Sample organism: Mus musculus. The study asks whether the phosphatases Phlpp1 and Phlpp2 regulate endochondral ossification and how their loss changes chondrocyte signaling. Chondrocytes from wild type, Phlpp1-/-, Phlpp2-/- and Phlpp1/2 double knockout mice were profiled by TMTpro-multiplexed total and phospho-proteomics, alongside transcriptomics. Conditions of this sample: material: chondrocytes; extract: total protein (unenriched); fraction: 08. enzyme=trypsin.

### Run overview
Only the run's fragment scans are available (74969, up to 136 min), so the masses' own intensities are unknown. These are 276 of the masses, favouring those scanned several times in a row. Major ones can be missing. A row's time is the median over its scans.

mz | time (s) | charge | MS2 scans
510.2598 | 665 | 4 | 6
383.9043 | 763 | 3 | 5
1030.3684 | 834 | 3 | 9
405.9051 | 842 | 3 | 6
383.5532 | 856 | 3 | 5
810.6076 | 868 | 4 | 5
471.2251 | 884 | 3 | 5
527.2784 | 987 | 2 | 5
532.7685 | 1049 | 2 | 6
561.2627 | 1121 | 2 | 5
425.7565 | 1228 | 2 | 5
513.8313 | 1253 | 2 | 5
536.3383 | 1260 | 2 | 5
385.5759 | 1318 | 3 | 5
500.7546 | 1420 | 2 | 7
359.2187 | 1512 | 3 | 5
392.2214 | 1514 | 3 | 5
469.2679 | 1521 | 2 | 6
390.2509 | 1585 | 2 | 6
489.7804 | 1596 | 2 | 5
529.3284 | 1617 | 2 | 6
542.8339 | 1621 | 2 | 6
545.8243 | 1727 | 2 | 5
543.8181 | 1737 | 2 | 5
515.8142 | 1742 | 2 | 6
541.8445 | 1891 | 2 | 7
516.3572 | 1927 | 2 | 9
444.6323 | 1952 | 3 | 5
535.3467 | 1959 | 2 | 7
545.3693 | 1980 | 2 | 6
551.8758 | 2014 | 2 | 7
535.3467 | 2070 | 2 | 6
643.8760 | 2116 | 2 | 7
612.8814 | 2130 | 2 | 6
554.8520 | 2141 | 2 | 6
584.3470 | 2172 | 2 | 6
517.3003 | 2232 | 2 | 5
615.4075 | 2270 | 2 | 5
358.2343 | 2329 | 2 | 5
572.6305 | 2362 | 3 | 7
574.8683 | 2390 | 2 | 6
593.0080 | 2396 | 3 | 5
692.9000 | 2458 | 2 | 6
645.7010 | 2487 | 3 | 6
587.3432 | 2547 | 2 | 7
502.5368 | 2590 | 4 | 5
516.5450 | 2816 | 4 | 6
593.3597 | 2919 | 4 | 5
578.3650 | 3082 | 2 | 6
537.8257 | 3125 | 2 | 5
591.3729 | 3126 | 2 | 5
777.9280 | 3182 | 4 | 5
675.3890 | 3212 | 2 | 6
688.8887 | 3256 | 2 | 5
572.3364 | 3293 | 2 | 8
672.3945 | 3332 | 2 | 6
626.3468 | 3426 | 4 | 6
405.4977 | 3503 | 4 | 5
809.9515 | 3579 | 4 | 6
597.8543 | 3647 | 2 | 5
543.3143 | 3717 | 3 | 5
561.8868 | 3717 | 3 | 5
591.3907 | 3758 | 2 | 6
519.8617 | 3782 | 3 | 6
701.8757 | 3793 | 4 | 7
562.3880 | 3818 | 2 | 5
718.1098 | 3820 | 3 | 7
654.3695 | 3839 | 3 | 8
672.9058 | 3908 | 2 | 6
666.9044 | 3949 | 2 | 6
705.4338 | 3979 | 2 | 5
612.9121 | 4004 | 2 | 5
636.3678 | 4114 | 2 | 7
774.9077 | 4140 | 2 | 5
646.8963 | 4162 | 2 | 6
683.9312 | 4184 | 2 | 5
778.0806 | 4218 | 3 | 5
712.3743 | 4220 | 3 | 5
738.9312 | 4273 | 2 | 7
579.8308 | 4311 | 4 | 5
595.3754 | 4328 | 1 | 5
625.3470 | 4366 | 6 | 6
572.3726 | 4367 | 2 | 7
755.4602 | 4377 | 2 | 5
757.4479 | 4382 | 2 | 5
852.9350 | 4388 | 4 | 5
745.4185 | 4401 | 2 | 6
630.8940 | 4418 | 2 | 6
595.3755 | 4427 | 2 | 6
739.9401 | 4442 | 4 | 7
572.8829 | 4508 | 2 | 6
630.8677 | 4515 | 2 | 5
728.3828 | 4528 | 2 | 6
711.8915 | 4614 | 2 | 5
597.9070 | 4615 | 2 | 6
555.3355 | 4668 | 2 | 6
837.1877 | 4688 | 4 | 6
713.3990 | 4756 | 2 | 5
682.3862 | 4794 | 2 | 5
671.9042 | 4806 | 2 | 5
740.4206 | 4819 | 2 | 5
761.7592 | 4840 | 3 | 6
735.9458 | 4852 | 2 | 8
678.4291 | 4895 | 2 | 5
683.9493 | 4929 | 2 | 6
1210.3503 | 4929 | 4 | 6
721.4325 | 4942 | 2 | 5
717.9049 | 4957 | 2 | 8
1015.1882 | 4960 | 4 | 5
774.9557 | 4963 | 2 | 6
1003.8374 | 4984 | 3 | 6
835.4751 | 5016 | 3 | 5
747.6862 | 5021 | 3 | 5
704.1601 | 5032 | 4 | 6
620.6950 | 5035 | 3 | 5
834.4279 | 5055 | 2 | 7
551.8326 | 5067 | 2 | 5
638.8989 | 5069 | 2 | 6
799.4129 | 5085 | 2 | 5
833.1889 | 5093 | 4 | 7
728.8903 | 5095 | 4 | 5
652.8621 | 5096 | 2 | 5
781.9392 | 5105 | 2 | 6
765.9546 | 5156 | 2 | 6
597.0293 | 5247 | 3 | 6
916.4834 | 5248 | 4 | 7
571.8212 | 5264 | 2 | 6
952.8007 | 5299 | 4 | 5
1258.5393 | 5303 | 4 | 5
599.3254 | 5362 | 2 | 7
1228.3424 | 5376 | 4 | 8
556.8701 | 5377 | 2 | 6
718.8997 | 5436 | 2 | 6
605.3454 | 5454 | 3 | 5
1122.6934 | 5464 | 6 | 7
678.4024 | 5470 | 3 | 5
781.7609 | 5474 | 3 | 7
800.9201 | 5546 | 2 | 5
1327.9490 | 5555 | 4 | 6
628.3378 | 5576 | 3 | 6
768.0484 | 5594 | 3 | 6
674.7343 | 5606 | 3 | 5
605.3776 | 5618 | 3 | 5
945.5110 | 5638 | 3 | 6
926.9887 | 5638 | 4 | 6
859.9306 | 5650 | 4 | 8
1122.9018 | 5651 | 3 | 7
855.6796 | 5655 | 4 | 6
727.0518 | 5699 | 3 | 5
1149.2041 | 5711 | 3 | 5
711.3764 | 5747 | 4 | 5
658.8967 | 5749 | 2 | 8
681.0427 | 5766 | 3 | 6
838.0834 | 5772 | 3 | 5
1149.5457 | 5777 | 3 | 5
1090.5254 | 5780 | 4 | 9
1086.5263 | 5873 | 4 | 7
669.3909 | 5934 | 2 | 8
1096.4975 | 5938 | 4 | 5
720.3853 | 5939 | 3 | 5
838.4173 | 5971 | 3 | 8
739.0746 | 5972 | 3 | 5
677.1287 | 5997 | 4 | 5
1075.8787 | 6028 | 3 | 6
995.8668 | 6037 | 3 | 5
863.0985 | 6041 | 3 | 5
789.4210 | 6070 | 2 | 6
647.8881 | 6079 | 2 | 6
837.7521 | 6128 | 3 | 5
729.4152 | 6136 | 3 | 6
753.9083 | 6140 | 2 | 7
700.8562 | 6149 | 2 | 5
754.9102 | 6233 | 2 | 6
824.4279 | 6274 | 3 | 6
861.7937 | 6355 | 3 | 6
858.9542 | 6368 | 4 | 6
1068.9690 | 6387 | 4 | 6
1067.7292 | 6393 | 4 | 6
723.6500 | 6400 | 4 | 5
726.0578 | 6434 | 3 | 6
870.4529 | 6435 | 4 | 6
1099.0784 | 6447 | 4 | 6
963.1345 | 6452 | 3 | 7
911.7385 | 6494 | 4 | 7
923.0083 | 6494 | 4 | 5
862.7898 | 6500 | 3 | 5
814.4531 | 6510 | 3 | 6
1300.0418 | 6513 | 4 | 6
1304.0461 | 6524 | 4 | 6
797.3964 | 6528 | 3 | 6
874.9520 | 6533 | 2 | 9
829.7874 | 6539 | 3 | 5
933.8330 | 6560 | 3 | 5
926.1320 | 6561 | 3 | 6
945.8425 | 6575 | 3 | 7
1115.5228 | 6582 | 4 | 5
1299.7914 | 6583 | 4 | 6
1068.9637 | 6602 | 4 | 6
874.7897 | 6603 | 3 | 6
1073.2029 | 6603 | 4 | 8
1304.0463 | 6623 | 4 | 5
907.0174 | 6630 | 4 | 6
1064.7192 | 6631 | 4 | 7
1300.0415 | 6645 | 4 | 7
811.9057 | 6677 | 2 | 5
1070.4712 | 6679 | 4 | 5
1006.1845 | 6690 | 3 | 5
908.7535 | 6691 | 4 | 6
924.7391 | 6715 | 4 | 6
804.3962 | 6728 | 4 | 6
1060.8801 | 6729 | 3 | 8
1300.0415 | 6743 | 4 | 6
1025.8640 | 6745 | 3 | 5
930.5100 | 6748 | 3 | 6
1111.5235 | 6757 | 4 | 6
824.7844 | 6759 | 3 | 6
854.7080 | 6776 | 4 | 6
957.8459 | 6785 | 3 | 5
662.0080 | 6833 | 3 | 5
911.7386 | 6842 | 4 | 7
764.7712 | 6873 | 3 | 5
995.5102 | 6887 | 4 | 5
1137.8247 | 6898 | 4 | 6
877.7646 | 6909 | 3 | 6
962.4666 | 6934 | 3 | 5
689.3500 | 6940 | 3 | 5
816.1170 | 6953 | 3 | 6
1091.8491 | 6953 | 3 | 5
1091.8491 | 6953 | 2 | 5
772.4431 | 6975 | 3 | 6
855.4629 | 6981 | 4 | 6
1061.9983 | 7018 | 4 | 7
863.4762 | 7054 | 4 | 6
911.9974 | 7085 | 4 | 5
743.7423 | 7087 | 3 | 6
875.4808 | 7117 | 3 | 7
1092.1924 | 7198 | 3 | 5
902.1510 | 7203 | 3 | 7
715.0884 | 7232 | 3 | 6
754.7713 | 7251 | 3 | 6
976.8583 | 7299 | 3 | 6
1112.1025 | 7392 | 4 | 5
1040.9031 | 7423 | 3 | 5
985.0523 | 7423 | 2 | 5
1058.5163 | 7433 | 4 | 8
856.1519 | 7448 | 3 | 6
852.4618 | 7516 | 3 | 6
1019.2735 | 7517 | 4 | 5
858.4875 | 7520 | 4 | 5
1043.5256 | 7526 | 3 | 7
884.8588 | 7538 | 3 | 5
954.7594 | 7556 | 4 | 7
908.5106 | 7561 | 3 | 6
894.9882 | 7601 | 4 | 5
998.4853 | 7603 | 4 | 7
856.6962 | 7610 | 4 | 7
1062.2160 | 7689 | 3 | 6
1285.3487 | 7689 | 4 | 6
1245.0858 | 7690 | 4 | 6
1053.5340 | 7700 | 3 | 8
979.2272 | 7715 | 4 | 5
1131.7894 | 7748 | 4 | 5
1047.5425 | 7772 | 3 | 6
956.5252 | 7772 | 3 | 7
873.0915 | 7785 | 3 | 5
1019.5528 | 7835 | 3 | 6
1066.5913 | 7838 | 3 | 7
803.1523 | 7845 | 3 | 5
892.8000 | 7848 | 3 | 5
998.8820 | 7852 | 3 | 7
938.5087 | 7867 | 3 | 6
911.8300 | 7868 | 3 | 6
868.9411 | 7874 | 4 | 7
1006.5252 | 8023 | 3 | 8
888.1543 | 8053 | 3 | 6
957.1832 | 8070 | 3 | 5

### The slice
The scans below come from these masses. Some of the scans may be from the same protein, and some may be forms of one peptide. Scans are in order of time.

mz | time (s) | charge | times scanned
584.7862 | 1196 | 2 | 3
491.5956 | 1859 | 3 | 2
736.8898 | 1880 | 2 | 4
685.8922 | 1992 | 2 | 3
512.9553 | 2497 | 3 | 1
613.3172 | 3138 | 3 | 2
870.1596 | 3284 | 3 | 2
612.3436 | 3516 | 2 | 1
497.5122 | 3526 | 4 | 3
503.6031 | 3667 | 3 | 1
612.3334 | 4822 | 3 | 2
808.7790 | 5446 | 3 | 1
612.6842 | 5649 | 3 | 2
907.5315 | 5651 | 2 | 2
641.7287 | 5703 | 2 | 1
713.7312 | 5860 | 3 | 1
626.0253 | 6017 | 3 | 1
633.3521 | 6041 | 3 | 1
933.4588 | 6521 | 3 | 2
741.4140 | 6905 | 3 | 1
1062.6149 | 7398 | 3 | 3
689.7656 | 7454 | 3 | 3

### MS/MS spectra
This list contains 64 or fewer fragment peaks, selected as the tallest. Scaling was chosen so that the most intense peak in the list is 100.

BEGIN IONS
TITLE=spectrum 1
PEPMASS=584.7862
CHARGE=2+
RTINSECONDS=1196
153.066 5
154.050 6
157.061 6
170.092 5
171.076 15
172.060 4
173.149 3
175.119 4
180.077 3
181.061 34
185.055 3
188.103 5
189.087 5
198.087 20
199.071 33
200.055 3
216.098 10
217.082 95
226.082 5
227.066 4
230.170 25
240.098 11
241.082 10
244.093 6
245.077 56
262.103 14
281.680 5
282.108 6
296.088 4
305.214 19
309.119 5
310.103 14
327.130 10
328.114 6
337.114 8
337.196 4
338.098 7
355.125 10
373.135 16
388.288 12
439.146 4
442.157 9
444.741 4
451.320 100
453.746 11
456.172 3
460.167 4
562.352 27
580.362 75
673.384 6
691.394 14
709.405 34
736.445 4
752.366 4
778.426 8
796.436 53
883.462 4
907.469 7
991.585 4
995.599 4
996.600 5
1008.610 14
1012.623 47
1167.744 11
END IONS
Peak identities: 451.320 y1, 580.362 y2, 709.405 y3, 796.436 y4, 245.077 b2, 373.135 b3, 460.167 b4, 562.352 y2-H2O, 691.394 y3-H2O, 778.426 y4-H2O, 907.469 y5-NH3, 453.746 y5-H2O++, 227.066 b2-H2O, 355.125 b3-H2O, 442.157 b4-H2O, 217.082 a2, 188.103 int(QS-CO), 198.087 int(QS-H2O), 216.098 int(QS), 305.214 tag ion
Best match: DEQSEEK(+304.21) 99%
Protein: Myosin-9 (Myh9, Q8VDD5)

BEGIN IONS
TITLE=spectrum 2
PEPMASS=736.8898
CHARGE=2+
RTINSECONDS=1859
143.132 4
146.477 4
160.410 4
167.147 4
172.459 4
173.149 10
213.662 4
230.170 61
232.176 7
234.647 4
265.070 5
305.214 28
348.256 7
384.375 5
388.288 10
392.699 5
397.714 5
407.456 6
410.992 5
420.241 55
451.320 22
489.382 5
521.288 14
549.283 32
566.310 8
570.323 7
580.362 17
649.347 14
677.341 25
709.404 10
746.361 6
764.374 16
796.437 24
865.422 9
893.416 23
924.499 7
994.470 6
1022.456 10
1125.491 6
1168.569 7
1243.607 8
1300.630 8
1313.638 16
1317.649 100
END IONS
Relative to scan 1, this peptide measures about 304.21 Da heavier. Recurring here: that scan's y1, y2, y3 and y4. Shifted by that mass: that scan's b2 to 549.283, b3 to 677.341, b4 to 764.374.
Peak identities: 451.320 y1, 580.362 y2, 709.404 y3, 796.437 y4, 924.499 y5, 420.241 b1, 549.283 b2, 677.341 b3, 764.374 b4, 893.416 b5, 1022.456 b6, 746.361 b4-H2O, 521.288 a2, 649.347 a3, 865.422 a5, 994.470 a6, 305.214 tag ion
Best match: (+304.21)-DEQSEEK(+304.21) 99%
Protein: Myosin-9 (Myh9, Q8VDD5)

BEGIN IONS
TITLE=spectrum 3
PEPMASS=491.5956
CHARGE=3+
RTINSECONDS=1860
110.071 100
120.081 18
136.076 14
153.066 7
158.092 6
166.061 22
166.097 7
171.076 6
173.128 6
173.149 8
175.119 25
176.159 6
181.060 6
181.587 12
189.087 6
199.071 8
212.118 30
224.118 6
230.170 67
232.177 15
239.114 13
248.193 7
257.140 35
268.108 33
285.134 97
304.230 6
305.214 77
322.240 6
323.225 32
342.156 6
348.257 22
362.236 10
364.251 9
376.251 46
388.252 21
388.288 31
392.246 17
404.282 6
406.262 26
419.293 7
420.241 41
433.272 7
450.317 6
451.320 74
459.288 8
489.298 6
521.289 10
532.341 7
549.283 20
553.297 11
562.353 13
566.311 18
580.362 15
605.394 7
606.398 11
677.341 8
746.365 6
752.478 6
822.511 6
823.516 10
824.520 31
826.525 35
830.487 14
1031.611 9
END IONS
Same neutral mass as scan 2, at another charge and at about the same time. Shared peaks include that scan's b1, b2, b3, y1 and y2.
Peak identities: 451.320 y1, 580.362 y2, 420.241 b1, 549.283 b2, 677.341 b3, 562.353 y2-H2O, 746.365 b4-H2O, 392.246 a1, 521.289 a2, 305.214 tag ion
Best match: (+304.21)-DEQSEEK(+304.21) 95%
Protein: Myosin-9 (Myh9, Q8VDD5)

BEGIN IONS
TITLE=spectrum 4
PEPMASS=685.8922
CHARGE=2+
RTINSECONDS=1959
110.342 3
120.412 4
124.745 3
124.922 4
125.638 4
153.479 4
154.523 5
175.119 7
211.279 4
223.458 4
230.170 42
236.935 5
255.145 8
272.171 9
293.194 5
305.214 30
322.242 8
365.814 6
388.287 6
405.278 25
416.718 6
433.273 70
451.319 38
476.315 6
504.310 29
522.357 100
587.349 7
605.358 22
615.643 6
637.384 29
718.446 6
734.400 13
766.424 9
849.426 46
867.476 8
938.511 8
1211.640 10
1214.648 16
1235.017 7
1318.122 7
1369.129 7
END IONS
Peak identities: 451.319 y1, 522.357 y2, 637.384 y3, 766.424 y4, 867.476 y5, 938.511 y6, 433.273 b1, 504.310 b2, 605.358 b3, 734.400 b4, 849.426 b5, 587.349 b3-H2O, 405.278 a1, 476.315 a2, 305.214 tag ion
Best match: (+304.21)-QATEDAK(+304.21) 99%
Protein: Myosin-9 (Myh9, Q8VDD5) (or a close relative)

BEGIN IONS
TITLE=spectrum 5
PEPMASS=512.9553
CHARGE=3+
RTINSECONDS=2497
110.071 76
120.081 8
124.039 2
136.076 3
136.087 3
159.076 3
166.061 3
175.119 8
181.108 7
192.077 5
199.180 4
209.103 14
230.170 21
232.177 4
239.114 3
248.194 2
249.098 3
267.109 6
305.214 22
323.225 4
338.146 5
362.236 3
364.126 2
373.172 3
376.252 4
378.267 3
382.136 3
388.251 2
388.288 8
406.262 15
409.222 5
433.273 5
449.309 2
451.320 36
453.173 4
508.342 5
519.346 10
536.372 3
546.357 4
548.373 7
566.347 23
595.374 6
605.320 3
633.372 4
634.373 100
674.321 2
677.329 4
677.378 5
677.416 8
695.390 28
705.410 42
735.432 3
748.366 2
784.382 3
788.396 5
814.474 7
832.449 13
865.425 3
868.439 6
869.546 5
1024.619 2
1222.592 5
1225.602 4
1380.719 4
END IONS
Peak identities: 451.320 y1, 566.347 y2, 695.390 y3, 832.449 y4, 406.262 b1, 519.346 b2, 634.373 b3, 705.410 b4, 677.378 y3-H2O, 378.267 a1, 677.416 a4, 181.108 int(AH-CO), 209.103 int(AH), 239.114 int(HE-CO), 249.098 int(HE-H2O), 267.109 int(HE), 338.146 int(AHE), 364.126 int(HED-H2O), 382.136 int(HED), 453.173 int(DAHE), 110.071 H immonium, 305.214 tag ion
Best match: (+304.21)-TLDAHEDK(+304.21) 99%
Protein: Transducin beta-like protein 3 (Tbl3, Q8C4J7)

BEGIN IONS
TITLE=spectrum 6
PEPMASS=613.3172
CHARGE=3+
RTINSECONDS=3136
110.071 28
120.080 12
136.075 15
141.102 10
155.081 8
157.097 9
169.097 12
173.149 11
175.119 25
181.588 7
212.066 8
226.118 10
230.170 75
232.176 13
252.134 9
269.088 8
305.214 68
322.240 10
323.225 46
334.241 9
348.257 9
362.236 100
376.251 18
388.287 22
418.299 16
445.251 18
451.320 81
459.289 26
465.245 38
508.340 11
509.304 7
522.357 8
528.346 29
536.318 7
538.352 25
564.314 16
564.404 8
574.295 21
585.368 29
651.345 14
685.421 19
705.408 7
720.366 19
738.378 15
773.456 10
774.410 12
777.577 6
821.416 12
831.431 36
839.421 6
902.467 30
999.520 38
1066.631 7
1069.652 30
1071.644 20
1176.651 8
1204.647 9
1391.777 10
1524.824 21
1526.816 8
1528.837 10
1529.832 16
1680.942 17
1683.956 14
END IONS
Peak identities: 175.119 y1, 445.251 y4, 574.295 y5, 774.410 y7, 831.431 y8, 902.467 y9, 999.520 y10, 465.245 b1, 564.314 b2, 651.345 b3, 738.378 b4, 839.421 b5, 720.366 b4-H2O, 821.416 b5-H2O, 536.318 a2, 226.118 int(PAG), 305.214 tag ion
Best match: (+304.21)-C(+57.02)VSSTPAGSIEAQAR 99%
Protein: Inactive tyrosine-protein kinase 7 (Ptk7, Q8BKG3)

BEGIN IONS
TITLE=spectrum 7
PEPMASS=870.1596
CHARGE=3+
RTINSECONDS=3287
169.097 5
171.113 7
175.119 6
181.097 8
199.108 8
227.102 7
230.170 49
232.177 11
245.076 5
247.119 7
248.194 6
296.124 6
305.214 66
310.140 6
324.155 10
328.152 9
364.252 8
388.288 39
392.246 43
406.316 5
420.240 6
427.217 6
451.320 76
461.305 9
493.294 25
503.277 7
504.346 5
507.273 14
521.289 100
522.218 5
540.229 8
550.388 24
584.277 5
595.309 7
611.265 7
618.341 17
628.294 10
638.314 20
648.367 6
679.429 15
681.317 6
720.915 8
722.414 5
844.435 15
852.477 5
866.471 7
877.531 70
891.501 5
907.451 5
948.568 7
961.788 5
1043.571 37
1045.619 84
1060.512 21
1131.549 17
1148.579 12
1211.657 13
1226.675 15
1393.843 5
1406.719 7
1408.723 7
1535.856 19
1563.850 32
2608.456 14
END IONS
Peak identities: 451.320 y1, 550.388 y2, 679.429 y3, 877.531 y5, 948.568 y6, 1045.619 y7, 392.246 b1, 521.289 b2, 618.341 b3, 844.435 b5, 1060.512 b7, 1131.549 b8, 1563.850 b9, 866.471 b11++, 503.277 b2-H2O, 364.252 a1, 493.294 a2, 1535.856 a9, 2608.456 parent, 169.097 int(PA), 171.113 int(PT-CO), 181.097 int(PT-H2O), 199.108 int(PT), 227.102 int(EP), 310.140 int(PTE-H2O), 324.155 int(EPP), 328.152 int(PTE), 427.217 int(PTEV), 504.346 int(AK(+304.21)), 540.229 int(PPESE), 595.309 int(PAPTEV), 611.265 int(PPESEA), 305.214 tag ion
Best match: (+304.21)-SEPPESEAK(+304.21)PAPTEVK(+304.21) 99%
Protein: Neural cell adhesion molecule 1 (Ncam1, P13595)

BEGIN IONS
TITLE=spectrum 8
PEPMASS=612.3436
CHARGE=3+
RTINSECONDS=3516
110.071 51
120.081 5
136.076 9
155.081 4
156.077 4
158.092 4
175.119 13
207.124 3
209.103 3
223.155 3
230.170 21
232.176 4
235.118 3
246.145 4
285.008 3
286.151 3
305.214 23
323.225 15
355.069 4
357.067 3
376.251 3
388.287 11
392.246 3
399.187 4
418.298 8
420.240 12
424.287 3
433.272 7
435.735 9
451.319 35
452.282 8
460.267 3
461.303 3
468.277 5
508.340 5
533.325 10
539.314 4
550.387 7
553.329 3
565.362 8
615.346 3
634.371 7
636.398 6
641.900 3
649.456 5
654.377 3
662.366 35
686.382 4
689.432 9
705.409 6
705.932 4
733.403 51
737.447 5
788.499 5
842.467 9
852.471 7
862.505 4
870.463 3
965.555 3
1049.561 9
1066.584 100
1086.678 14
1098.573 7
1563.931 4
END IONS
Peak identities: 451.319 y1, 565.362 y2, 636.398 y3, 737.447 y4, 852.471 y5, 965.555 y6, 420.240 b1, 533.325 b2, 662.366 b3, 733.403 b4, 870.463 b5, 435.735 b5++, 1098.573 b7, 392.246 a1, 634.371 a3, 705.409 a4, 842.467 a5, 110.071 H immonium, 305.214 tag ion
Best match: (+304.21)-DLEAHIDTANK(+304.21) 99%
Protein: Myosin-9 (Myh9, Q8VDD5)

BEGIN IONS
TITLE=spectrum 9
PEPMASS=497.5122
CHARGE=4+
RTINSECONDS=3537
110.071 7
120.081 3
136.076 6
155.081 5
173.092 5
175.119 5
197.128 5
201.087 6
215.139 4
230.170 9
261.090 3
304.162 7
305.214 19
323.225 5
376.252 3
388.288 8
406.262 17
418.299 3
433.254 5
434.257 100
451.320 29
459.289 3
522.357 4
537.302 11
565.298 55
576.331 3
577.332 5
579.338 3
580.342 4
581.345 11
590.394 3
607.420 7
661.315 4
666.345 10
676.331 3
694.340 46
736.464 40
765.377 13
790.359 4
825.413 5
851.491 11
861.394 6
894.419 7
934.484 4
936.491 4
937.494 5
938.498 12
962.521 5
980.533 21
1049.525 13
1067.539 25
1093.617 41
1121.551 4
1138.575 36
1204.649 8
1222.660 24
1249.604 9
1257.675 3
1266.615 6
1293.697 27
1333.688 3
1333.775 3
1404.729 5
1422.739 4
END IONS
Peak identities: 451.320 y1, 607.420 y2, 736.464 y3, 851.491 y4, 980.533 y5, 1093.617 y6, 1222.660 y7, 1293.697 y8, 1422.739 y9, 434.257 b1, 565.298 b2, 694.340 b3, 765.377 b4, 894.419 b5, 590.394 y2-NH3, 962.521 y5-H2O, 1204.649 y7-H2O, 1404.729 y9-H2O, 676.331 b3-H2O, 406.262 a1, 537.302 a2, 666.345 a3, 173.092 int(EA-CO), 201.087 int(EA), 261.090 int(ME), 305.214 tag ion
Best match: (+304.21)-EMEAELEDERK(+304.21) 99%
Protein: Myosin-9 (Myh9, Q8VDD5)

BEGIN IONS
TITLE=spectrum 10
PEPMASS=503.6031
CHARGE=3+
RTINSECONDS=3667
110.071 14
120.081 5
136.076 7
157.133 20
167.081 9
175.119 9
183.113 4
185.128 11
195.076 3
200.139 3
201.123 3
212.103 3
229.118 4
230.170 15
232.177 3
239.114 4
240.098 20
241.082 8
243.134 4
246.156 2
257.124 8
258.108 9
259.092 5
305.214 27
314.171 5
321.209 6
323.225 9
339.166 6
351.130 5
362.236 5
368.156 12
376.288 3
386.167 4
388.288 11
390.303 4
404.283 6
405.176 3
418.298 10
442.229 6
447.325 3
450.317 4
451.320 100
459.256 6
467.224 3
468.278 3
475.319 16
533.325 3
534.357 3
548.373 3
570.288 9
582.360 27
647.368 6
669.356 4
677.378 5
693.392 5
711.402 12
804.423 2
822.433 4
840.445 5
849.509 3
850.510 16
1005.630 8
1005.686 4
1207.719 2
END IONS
Peak identities: 451.320 y1, 582.360 y2, 711.402 y3, 840.445 y4, 185.128 b2, 314.171 b3, 442.229 b4, 570.288 b5, 669.356 b6, 693.392 y3-H2O, 822.433 y4-H2O, 157.133 a2, 368.156 int(EQQ-H2O), 386.167 int(EQQ), 305.214 tag ion
Best match: ALEQQVEEMK(+304.21) 99%
Protein: Myosin-9 (Myh9, Q8VDD5)

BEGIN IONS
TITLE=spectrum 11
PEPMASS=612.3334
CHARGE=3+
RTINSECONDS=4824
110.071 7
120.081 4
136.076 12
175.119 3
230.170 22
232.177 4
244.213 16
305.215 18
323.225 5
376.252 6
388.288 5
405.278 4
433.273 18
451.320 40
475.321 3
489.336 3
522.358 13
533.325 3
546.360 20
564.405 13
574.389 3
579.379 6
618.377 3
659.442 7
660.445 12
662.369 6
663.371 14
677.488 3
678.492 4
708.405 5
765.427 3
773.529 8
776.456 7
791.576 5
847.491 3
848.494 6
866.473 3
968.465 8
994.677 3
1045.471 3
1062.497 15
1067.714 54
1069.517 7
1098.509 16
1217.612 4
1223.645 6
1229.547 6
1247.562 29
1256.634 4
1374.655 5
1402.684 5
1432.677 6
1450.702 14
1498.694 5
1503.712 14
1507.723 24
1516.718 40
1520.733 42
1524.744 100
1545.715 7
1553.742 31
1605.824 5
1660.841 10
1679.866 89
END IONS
Peak identities: no assignments
Best match: unassigned

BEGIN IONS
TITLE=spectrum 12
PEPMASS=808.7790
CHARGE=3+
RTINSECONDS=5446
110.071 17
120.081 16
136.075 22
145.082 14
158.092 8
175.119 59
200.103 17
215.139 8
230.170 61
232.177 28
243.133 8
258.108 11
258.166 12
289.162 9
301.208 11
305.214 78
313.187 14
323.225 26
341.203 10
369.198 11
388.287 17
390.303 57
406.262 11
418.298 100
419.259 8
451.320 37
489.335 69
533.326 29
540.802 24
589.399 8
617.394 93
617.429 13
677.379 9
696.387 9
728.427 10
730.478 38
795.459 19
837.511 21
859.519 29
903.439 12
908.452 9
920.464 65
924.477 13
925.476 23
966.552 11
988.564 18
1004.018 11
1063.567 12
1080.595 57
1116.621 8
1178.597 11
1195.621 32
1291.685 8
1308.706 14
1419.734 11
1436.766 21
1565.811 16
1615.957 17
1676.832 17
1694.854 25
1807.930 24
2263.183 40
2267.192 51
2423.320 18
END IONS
Peak identities: 175.119 y1, 837.511 y4, 419.259 y4++, 966.552 y5, 1080.595 y6, 540.802 y6++, 1195.621 y7, 1308.706 y8, 1436.766 y9, 1565.811 y10, 1694.854 y11, 1807.930 y12, 1004.018 y14++, 418.298 b1, 489.335 b2, 617.394 b3, 730.478 b4, 859.519 b5, 988.564 b6, 1116.621 b7, 158.092 y1-NH3, 1063.567 y6-NH3, 1178.597 y7-NH3, 1291.685 y8-NH3, 1419.734 y9-NH3, 1676.832 y11-H2O, 390.303 a1, 589.399 a3, 200.103 int(AQ), 215.139 int(LE-CO), 243.133 int(LE), 258.108 int(EQ), 313.187 int(AQL), 305.214 tag ion
Best match: (+304.21)-IAQLEEQLDNETK(+304.21)ER 99%
Protein: Myosin-9 (Myh9, Q8VDD5)

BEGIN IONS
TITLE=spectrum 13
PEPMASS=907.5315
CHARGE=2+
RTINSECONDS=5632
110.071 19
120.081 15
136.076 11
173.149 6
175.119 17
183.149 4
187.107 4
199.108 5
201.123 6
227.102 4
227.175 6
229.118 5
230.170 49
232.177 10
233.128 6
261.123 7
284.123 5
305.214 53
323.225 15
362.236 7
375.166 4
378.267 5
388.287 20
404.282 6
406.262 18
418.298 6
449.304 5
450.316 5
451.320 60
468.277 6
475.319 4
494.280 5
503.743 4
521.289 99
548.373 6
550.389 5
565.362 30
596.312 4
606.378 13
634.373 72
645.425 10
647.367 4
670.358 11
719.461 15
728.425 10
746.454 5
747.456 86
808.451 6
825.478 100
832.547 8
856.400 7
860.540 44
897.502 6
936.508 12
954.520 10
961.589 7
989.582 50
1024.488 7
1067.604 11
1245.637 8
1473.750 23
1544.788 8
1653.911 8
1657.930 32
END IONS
Peak identities: 451.320 y1, 565.362 y2, 728.425 y3, 825.478 y4, 954.520 y5, 1067.604 y6, 406.262 b1, 521.289 b2, 634.373 b3, 747.456 b4, 860.540 b5, 989.582 b6, 808.451 y4-NH3, 936.508 y5-H2O, 378.267 a1, 606.378 a3, 719.461 a4, 832.547 a5, 961.589 a6, 199.108 int(EP-CO), 201.123 int(DL-CO), 227.102 int(EP), 227.175 int(LL), 229.118 int(DL), 233.128 int(PY-CO), 261.123 int(PY), 375.166 int(PYN), 136.076 Y immonium, 305.214 tag ion
Best match: (+304.21)-TDLLLEPYNK(+304.21) 99%
Protein: Myosin-9 (Myh9, Q8VDD5)

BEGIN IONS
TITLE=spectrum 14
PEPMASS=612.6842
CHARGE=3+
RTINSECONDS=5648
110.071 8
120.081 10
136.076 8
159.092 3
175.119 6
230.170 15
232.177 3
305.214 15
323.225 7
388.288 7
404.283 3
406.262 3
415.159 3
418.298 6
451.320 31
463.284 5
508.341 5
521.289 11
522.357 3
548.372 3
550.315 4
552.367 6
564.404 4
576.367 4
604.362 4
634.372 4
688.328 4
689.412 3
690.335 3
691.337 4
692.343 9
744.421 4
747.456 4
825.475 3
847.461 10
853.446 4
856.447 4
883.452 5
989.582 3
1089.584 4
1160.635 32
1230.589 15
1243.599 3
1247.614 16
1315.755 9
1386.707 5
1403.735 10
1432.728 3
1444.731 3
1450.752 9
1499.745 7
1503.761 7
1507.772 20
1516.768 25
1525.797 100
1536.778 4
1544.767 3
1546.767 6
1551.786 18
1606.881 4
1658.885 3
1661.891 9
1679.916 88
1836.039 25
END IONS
Peak identities: 451.320 y1, 825.475 y4, 1089.584 y6, 1315.755 y8, 406.262 b1, 521.289 b2, 634.372 b3, 747.456 b4, 1836.039 parent, 136.076 Y immonium, 305.214 tag ion
Best match: (+304.21)-TDLLLEPYNK(+304.21), carrying a sodium ion in place of a proton (+21.982 Da) at an undetermined site 40% or other 60%
Protein: Myosin-9 (Myh9, Q8VDD5), if the peptide is right

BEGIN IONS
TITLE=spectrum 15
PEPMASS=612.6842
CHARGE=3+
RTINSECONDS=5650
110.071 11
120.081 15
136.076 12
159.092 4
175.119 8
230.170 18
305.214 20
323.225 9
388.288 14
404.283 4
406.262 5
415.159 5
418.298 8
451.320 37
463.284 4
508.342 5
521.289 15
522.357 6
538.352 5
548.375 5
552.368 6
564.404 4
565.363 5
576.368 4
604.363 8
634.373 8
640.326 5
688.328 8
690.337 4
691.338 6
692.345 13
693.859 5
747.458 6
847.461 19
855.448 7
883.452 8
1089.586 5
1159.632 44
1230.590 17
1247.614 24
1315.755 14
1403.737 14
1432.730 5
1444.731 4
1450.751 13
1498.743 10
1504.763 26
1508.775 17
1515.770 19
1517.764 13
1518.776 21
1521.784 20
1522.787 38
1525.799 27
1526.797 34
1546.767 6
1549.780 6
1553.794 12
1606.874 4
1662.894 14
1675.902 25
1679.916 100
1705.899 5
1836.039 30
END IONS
Peak identities: 451.320 y1, 565.363 y2, 1089.586 y6, 1315.755 y8, 406.262 b1, 521.289 b2, 634.373 b3, 747.458 b4, 1836.039 parent, 136.076 Y immonium, 305.214 tag ion
Best match: (+304.21)-TDLLLEPYNK(+304.21) with a sodium ion in place of a proton (+21.982 Da) (unlocalised) 40% or other 60%
Protein: Myosin-9 (Myh9, Q8VDD5), if the peptide is right

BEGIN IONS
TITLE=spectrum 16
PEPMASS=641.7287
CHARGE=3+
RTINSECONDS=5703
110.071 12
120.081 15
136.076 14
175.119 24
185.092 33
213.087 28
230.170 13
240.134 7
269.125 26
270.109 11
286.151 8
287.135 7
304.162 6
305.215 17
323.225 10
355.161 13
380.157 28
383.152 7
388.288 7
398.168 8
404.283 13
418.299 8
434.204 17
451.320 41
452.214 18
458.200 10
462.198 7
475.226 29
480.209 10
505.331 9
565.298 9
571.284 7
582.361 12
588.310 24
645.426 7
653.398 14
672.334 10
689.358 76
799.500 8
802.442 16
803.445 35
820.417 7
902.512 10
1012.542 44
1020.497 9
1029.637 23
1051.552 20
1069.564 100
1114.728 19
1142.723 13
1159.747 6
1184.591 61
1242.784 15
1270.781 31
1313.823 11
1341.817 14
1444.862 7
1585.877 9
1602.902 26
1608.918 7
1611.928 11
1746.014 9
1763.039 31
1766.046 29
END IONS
Peak identities: 451.320 y1, 582.361 y2, 653.398 y3, 418.299 b1, 1029.637 b6, 1142.723 b7, 1270.781 b8, 1341.817 b9, 799.500 b4-NH3, 1114.728 a7, 1242.784 a8, 1313.823 a9, 305.215 tag ion
Best match: (+304.21)-LRLEVNLQAMK(+304.21) 90%
Protein: Myosin-9 (Myh9, Q8VDD5)

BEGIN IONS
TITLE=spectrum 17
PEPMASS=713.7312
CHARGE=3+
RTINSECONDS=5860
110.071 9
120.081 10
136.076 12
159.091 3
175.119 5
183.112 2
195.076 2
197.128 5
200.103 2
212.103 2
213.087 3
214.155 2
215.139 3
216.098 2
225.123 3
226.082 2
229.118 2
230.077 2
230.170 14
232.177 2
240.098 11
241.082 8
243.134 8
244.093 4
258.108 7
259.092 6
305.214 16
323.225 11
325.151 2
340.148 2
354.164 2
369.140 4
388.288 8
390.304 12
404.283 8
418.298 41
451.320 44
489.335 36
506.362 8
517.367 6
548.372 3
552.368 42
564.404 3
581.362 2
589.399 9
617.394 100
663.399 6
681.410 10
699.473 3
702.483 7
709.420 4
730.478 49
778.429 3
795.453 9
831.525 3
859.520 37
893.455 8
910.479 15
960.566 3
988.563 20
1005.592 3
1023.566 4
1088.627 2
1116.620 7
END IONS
Against scan 12, this peptide measures about 285.14 Da lighter. Recurring here: scan 12's b1, b2, b3, b4, b5, b6 and b7. Moved by the same mass: that scan's y4 to 552.368 (y2 here), y5 to 681.410 (y3 here), y6 to 795.453 (y4 here), y7 to 910.479 (y5 here), y8 to 1023.566 (y6 here).
Peak identities: 451.320 y1, 552.368 y2, 681.410 y3, 795.453 y4, 910.479 y5, 1023.566 y6, 418.298 b1, 489.335 b2, 617.394 b3, 730.478 b4, 859.520 b5, 988.563 b6, 1116.620 b7, 663.399 y3-H2O, 778.429 y4-NH3, 893.455 y5-NH3, 390.304 a1, 589.399 a3, 702.483 a4, 831.525 a5, 960.566 a6, 1088.627 a7, 200.103 int(AQ), 215.139 int(LE-CO), 216.098 int(NE-CO), 225.123 int(LE-H2O), 226.082 int(NE-H2O), 229.118 int(LD), 230.077 int(DN), 240.098 int(EQ-H2O), 241.082 int(EE-H2O), 243.134 int(LE), 244.093 int(NE), 258.108 int(EQ), 259.092 int(EE), 305.214 tag ion
Best match: (+304.21)-IAQLEEQLDNETK(+304.21) 99%
Protein: Myosin-9 (Myh9, Q8VDD5)

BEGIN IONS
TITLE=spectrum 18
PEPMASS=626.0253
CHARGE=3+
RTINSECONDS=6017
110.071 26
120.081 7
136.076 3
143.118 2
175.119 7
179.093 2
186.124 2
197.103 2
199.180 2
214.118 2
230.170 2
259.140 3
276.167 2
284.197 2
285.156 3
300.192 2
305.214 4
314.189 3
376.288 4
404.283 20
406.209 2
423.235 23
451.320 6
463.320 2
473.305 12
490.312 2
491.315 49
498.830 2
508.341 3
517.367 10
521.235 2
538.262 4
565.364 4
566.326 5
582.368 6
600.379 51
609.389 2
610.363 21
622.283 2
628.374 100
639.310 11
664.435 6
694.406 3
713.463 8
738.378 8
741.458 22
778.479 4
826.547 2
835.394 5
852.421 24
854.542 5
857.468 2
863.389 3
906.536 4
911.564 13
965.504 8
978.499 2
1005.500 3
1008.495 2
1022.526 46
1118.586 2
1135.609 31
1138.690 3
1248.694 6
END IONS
Peak identities: 175.119 y1, 276.167 y2, 423.235 y3, 538.262 y4, 639.310 y5, 738.378 y6, 852.421 y7, 965.504 y8, 1022.526 y9, 1135.609 y10, 1248.694 y11, 404.283 b1, 491.315 b2, 628.374 b3, 741.458 b4, 854.542 b5, 911.564 b6, 1138.690 b8, 259.140 y2-NH3, 406.209 y3-NH3, 521.235 y4-NH3, 622.283 y5-NH3, 835.394 y7-NH3, 1005.500 y9-NH3, 1118.586 y10-NH3, 473.305 b2-H2O, 610.363 b3-H2O, 376.288 a1, 463.320 a2, 600.379 a3, 713.463 a4, 826.547 a5, 186.124 int(NV-CO), 214.118 int(NV), 284.197 int(LLG), 285.156 int(GIN), 110.071 H immonium, 120.081 F immonium, 305.214 tag ion
Best match: (+304.21)-VSHLLGINVTDFTR 99%
Protein: Myosin-9 (Myh9, Q8VDD5)

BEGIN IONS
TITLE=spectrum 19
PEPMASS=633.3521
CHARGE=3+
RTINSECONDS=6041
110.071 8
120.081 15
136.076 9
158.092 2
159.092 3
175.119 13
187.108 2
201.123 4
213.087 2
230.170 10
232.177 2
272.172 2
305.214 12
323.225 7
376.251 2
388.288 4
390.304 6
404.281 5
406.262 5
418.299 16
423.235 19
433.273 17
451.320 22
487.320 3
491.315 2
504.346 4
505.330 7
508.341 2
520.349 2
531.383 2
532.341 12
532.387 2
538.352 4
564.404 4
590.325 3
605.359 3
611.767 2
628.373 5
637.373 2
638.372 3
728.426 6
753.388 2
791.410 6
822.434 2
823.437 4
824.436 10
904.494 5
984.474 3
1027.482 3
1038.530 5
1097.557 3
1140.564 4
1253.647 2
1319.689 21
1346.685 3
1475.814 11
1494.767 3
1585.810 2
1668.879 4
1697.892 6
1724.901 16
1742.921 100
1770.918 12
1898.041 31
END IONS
Peak identities: 175.119 y1, 423.235 y3, 1494.767 y13, 404.281 b1, 491.315 b2, 628.373 b3, 1475.814 b11, 158.092 y1-NH3, 1027.482 y9-NH3, 1140.564 y10-NH3, 1253.647 y11-NH3, 1898.041 parent, 110.071 H immonium, 120.081 F immonium, 305.214 tag ion
Best match: (+304.21)-VSHLLGINVTDFTR and a sodium ion in place of a proton (+21.982 Da), position not fixed by the fragments 40% or other 60%
Protein: Myosin-9 (Myh9, Q8VDD5), if the peptide is right

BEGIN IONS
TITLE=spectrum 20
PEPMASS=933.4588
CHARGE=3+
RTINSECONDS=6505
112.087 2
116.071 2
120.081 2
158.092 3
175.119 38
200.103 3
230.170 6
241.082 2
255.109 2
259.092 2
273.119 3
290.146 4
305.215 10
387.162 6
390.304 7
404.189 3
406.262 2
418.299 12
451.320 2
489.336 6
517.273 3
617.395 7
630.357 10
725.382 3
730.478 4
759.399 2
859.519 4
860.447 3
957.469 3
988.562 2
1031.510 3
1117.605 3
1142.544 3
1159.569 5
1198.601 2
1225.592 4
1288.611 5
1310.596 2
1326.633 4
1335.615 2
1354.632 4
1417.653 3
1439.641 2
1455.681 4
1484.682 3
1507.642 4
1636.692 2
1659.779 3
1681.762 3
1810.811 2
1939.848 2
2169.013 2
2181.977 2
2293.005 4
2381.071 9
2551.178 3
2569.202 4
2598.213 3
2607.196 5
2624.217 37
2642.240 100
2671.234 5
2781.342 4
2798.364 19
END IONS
Peak identities: 175.119 y1, 290.146 y2, 404.189 y3, 517.273 y4, 630.357 y5, 759.399 y6, 860.447 y7, 1031.510 y9, 1159.569 y10, 1288.611 y11, 1417.653 y12, 1681.762 y14, 1810.811 y15, 1939.848 y16, 2181.977 y18, 2381.071 y20, 418.299 b1, 489.336 b2, 617.395 b3, 730.478 b4, 859.519 b5, 988.562 b6, 1117.605 b7, 2169.013 b16, 158.092 y1-NH3, 273.119 y2-NH3, 387.162 y3-NH3, 957.469 y8-NH3, 1142.544 y10-NH3, 2293.005 y19-NH3, 390.304 a1, 2798.364 parent, 200.103 int(AQ), 241.082 int(EE-H2O), 259.092 int(EE), 112.087 R-NH3 immonium, 305.215 tag ion
Best match: (+304.21)-IAQLEEELEEEQGNTELINDR with a sodium ion in place of a proton (+21.982 Da); the site is not settled 90%
Protein: Myosin-9 (Myh9, Q8VDD5)

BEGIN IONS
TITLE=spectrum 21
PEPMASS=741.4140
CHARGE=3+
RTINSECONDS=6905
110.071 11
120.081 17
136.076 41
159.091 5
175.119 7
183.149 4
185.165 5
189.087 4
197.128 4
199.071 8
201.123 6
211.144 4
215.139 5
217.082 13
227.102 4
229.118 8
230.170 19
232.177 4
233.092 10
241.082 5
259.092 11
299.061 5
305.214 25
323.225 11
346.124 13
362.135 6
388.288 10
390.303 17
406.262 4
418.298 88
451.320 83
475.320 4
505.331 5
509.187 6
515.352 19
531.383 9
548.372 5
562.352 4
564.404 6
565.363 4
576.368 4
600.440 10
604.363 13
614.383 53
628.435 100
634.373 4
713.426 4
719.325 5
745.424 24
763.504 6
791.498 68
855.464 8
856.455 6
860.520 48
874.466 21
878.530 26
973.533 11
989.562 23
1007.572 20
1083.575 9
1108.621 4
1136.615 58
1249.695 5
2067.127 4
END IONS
Peak identities: 451.320 y1, 614.383 y2, 745.424 y3, 874.466 y4, 973.533 y5, 418.298 b1, 515.352 b2, 628.435 b3, 791.498 b4, 878.530 b5, 1007.572 b6, 1136.615 b7, 1249.695 b8, 856.455 y4-H2O, 860.520 b5-H2O, 989.562 b6-H2O, 390.303 a1, 600.440 a3, 763.504 a4, 1108.621 a7, 183.149 int(PI-CO), 189.087 int(SE-CO), 199.071 int(SE-H2O), 201.123 int(VE-CO), 211.144 int(PI), 217.082 int(SE), 229.118 int(VE), 241.082 int(EE-H2O), 259.092 int(EE), 346.124 int(SEE), 509.187 int(YSEE), 719.325 int(PIYSEE), 136.076 Y immonium, 305.214 tag ion
Best match: (+304.21)-LPIYSEEIVEMYK(+304.21) 99%
Protein: Myosin-9 (Myh9, Q8VDD5)

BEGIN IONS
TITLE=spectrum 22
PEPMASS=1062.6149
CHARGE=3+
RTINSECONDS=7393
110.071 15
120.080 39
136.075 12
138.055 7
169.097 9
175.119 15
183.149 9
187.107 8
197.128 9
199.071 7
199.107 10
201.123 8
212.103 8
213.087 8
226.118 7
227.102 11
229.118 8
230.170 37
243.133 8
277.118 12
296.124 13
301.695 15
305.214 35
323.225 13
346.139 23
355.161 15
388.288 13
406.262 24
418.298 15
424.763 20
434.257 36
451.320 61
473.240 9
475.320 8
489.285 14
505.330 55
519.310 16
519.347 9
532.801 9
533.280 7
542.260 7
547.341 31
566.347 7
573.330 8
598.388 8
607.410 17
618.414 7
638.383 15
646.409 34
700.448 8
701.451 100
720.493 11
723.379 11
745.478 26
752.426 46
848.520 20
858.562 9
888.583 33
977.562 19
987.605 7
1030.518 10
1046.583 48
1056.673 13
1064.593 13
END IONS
Peak identities: 451.320 y1, 607.410 y3, 720.493 y4, 888.583 y6, 1056.673 y8, 406.262 b1, 505.330 b2, 701.451 b4, 848.520 b5, 977.562 b6, 1064.593 b7, 1046.583 b7-H2O, 355.161 int(PEQ), 473.240 int(PVFE), 120.080 F immonium, 305.214 tag ion
Best match: (+304.21)-TVPVFESVEASVLLPEQPAPALGVK(+304.21) 90%
Protein: Transducin beta-like protein 3 (Tbl3, Q8C4J7)

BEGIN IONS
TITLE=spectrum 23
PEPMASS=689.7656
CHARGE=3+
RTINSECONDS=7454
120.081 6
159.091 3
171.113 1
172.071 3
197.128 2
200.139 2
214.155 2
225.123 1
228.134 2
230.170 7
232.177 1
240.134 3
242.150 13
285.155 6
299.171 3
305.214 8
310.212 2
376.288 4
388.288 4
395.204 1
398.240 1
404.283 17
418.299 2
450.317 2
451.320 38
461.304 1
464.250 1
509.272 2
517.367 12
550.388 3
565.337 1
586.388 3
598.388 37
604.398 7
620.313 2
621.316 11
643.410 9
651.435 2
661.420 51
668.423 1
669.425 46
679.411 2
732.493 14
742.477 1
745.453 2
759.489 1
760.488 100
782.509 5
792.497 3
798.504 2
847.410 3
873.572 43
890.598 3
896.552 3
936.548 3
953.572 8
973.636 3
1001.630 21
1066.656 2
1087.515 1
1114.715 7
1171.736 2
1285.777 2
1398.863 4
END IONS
Peak identities: 451.320 y1, 598.388 y2, 669.425 y3, 782.509 y4, 896.552 y5, 953.572 y6, 1066.656 y7, 404.283 b1, 517.367 b2, 604.398 b3, 661.420 b4, 760.488 b5, 873.572 b6, 1001.630 b7, 1114.715 b8, 1171.736 b9, 1285.777 b10, 1398.863 b11, 936.548 y6-NH3, 586.388 b3-H2O, 643.410 b4-H2O, 742.477 b5-H2O, 376.288 a1, 732.493 a5, 973.636 a7, 171.113 int(LG), 172.071 int(GN), 200.139 int(NI-CO), 214.155 int(LQ-CO), 228.134 int(NI), 242.150 int(LQ), 285.155 int(LGN), 299.171 int(QLG), 398.240 int(GVLQ), 120.081 F immonium, 305.214 tag ion
Best match: (+304.21)-VISGVLQLGNIAFK(+304.21) 99%
Protein: Myosin-9 (Myh9, Q8VDD5)
Probably mixed in: (+304.21)-GGSDPETTGIQIWSEVFTVK(+304.21) [z=4] - 550.388 y2, 621.316 b4, 651.435 y3, 798.504 y4, 847.410 b6

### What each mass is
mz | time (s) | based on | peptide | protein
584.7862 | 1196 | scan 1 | DEQSEEK(+304.21) | Myh9
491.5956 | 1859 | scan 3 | (+304.21)-DEQSEEK(+304.21) | Myh9
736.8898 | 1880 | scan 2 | (+304.21)-DEQSEEK(+304.21) | Myh9
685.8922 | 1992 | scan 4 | (+304.21)-QATEDAK(+304.21) | Myh9 (or a close relative)
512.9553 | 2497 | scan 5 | (+304.21)-TLDAHEDK(+304.21) | Tbl3
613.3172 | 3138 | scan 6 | (+304.21)-C(+57.02)VSSTPAGSIEAQAR | Ptk7
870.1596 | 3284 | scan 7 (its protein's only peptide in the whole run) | (+304.21)-SEPPESEAK(+304.21)PAPTEVK(+304.21) | Ncam1 (rests on one peptide)
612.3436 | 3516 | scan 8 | (+304.21)-DLEAHIDTANK(+304.21) | Myh9
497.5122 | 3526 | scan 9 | (+304.21)-EMEAELEDERK(+304.21) | Myh9
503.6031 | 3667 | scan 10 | ALEQQVEEMK(+304.21) | Myh9
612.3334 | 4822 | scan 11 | unknown | -
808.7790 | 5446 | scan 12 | (+304.21)-IAQLEEQLDNETK(+304.21)ER | Myh9
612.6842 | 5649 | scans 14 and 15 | (+304.21)-TDLLLEPYNK(+304.21) with a sodium ion in place of a proton (+21.982 Da); the site is not settled (only a guess) | Myh9, if the peptide is right
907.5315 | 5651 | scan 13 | (+304.21)-TDLLLEPYNK(+304.21) | Myh9
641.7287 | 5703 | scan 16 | (+304.21)-LRLEVNLQAMK(+304.21) | Myh9
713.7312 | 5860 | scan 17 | (+304.21)-IAQLEEQLDNETK(+304.21) | Myh9
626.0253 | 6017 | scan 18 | (+304.21)-VSHLLGINVTDFTR | Myh9
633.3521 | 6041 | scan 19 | (+304.21)-VSHLLGINVTDFTR, carrying a sodium ion in place of a proton (+21.982 Da) at an undetermined site (only a guess) | Myh9, if the peptide is right
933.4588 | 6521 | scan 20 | (+304.21)-IAQLEEELEEEQGNTELINDR with a sodium ion in place of a proton (+21.982 Da); the site is not settled | Myh9
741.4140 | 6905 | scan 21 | (+304.21)-LPIYSEEIVEMYK(+304.21) | Myh9
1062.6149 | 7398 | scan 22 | (+304.21)-TVPVFESVEASVLLPEQPAPALGVK(+304.21) | Tbl3
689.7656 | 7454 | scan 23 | (+304.21)-VISGVLQLGNIAFK(+304.21) | Myh9

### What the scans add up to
- Scans 1, 2, 3, 4, 8, 9, 10, 12, 13, 16, 17, 18, 20, 21 and 23: 13 peptides of Myosin-9 (Myh9, Q8VDD5). These scans cover residues 127-139, 290-299, 342-355, 374-387, 1529-1538, 1549-1566, 1577-1583, 1593-1603, 1621-1631, 1731-1751 and 1816-1830 of its 1960 residues. 1 of the peptides could also come from a close relative. Scans 14, 15 and 19 may belong here too.
- Scans 5 and 22: 2 peptides of Transducin beta-like protein 3 (Tbl3, Q8C4J7). These scans cover residues 232-256 and 600-607 of its 801 residues.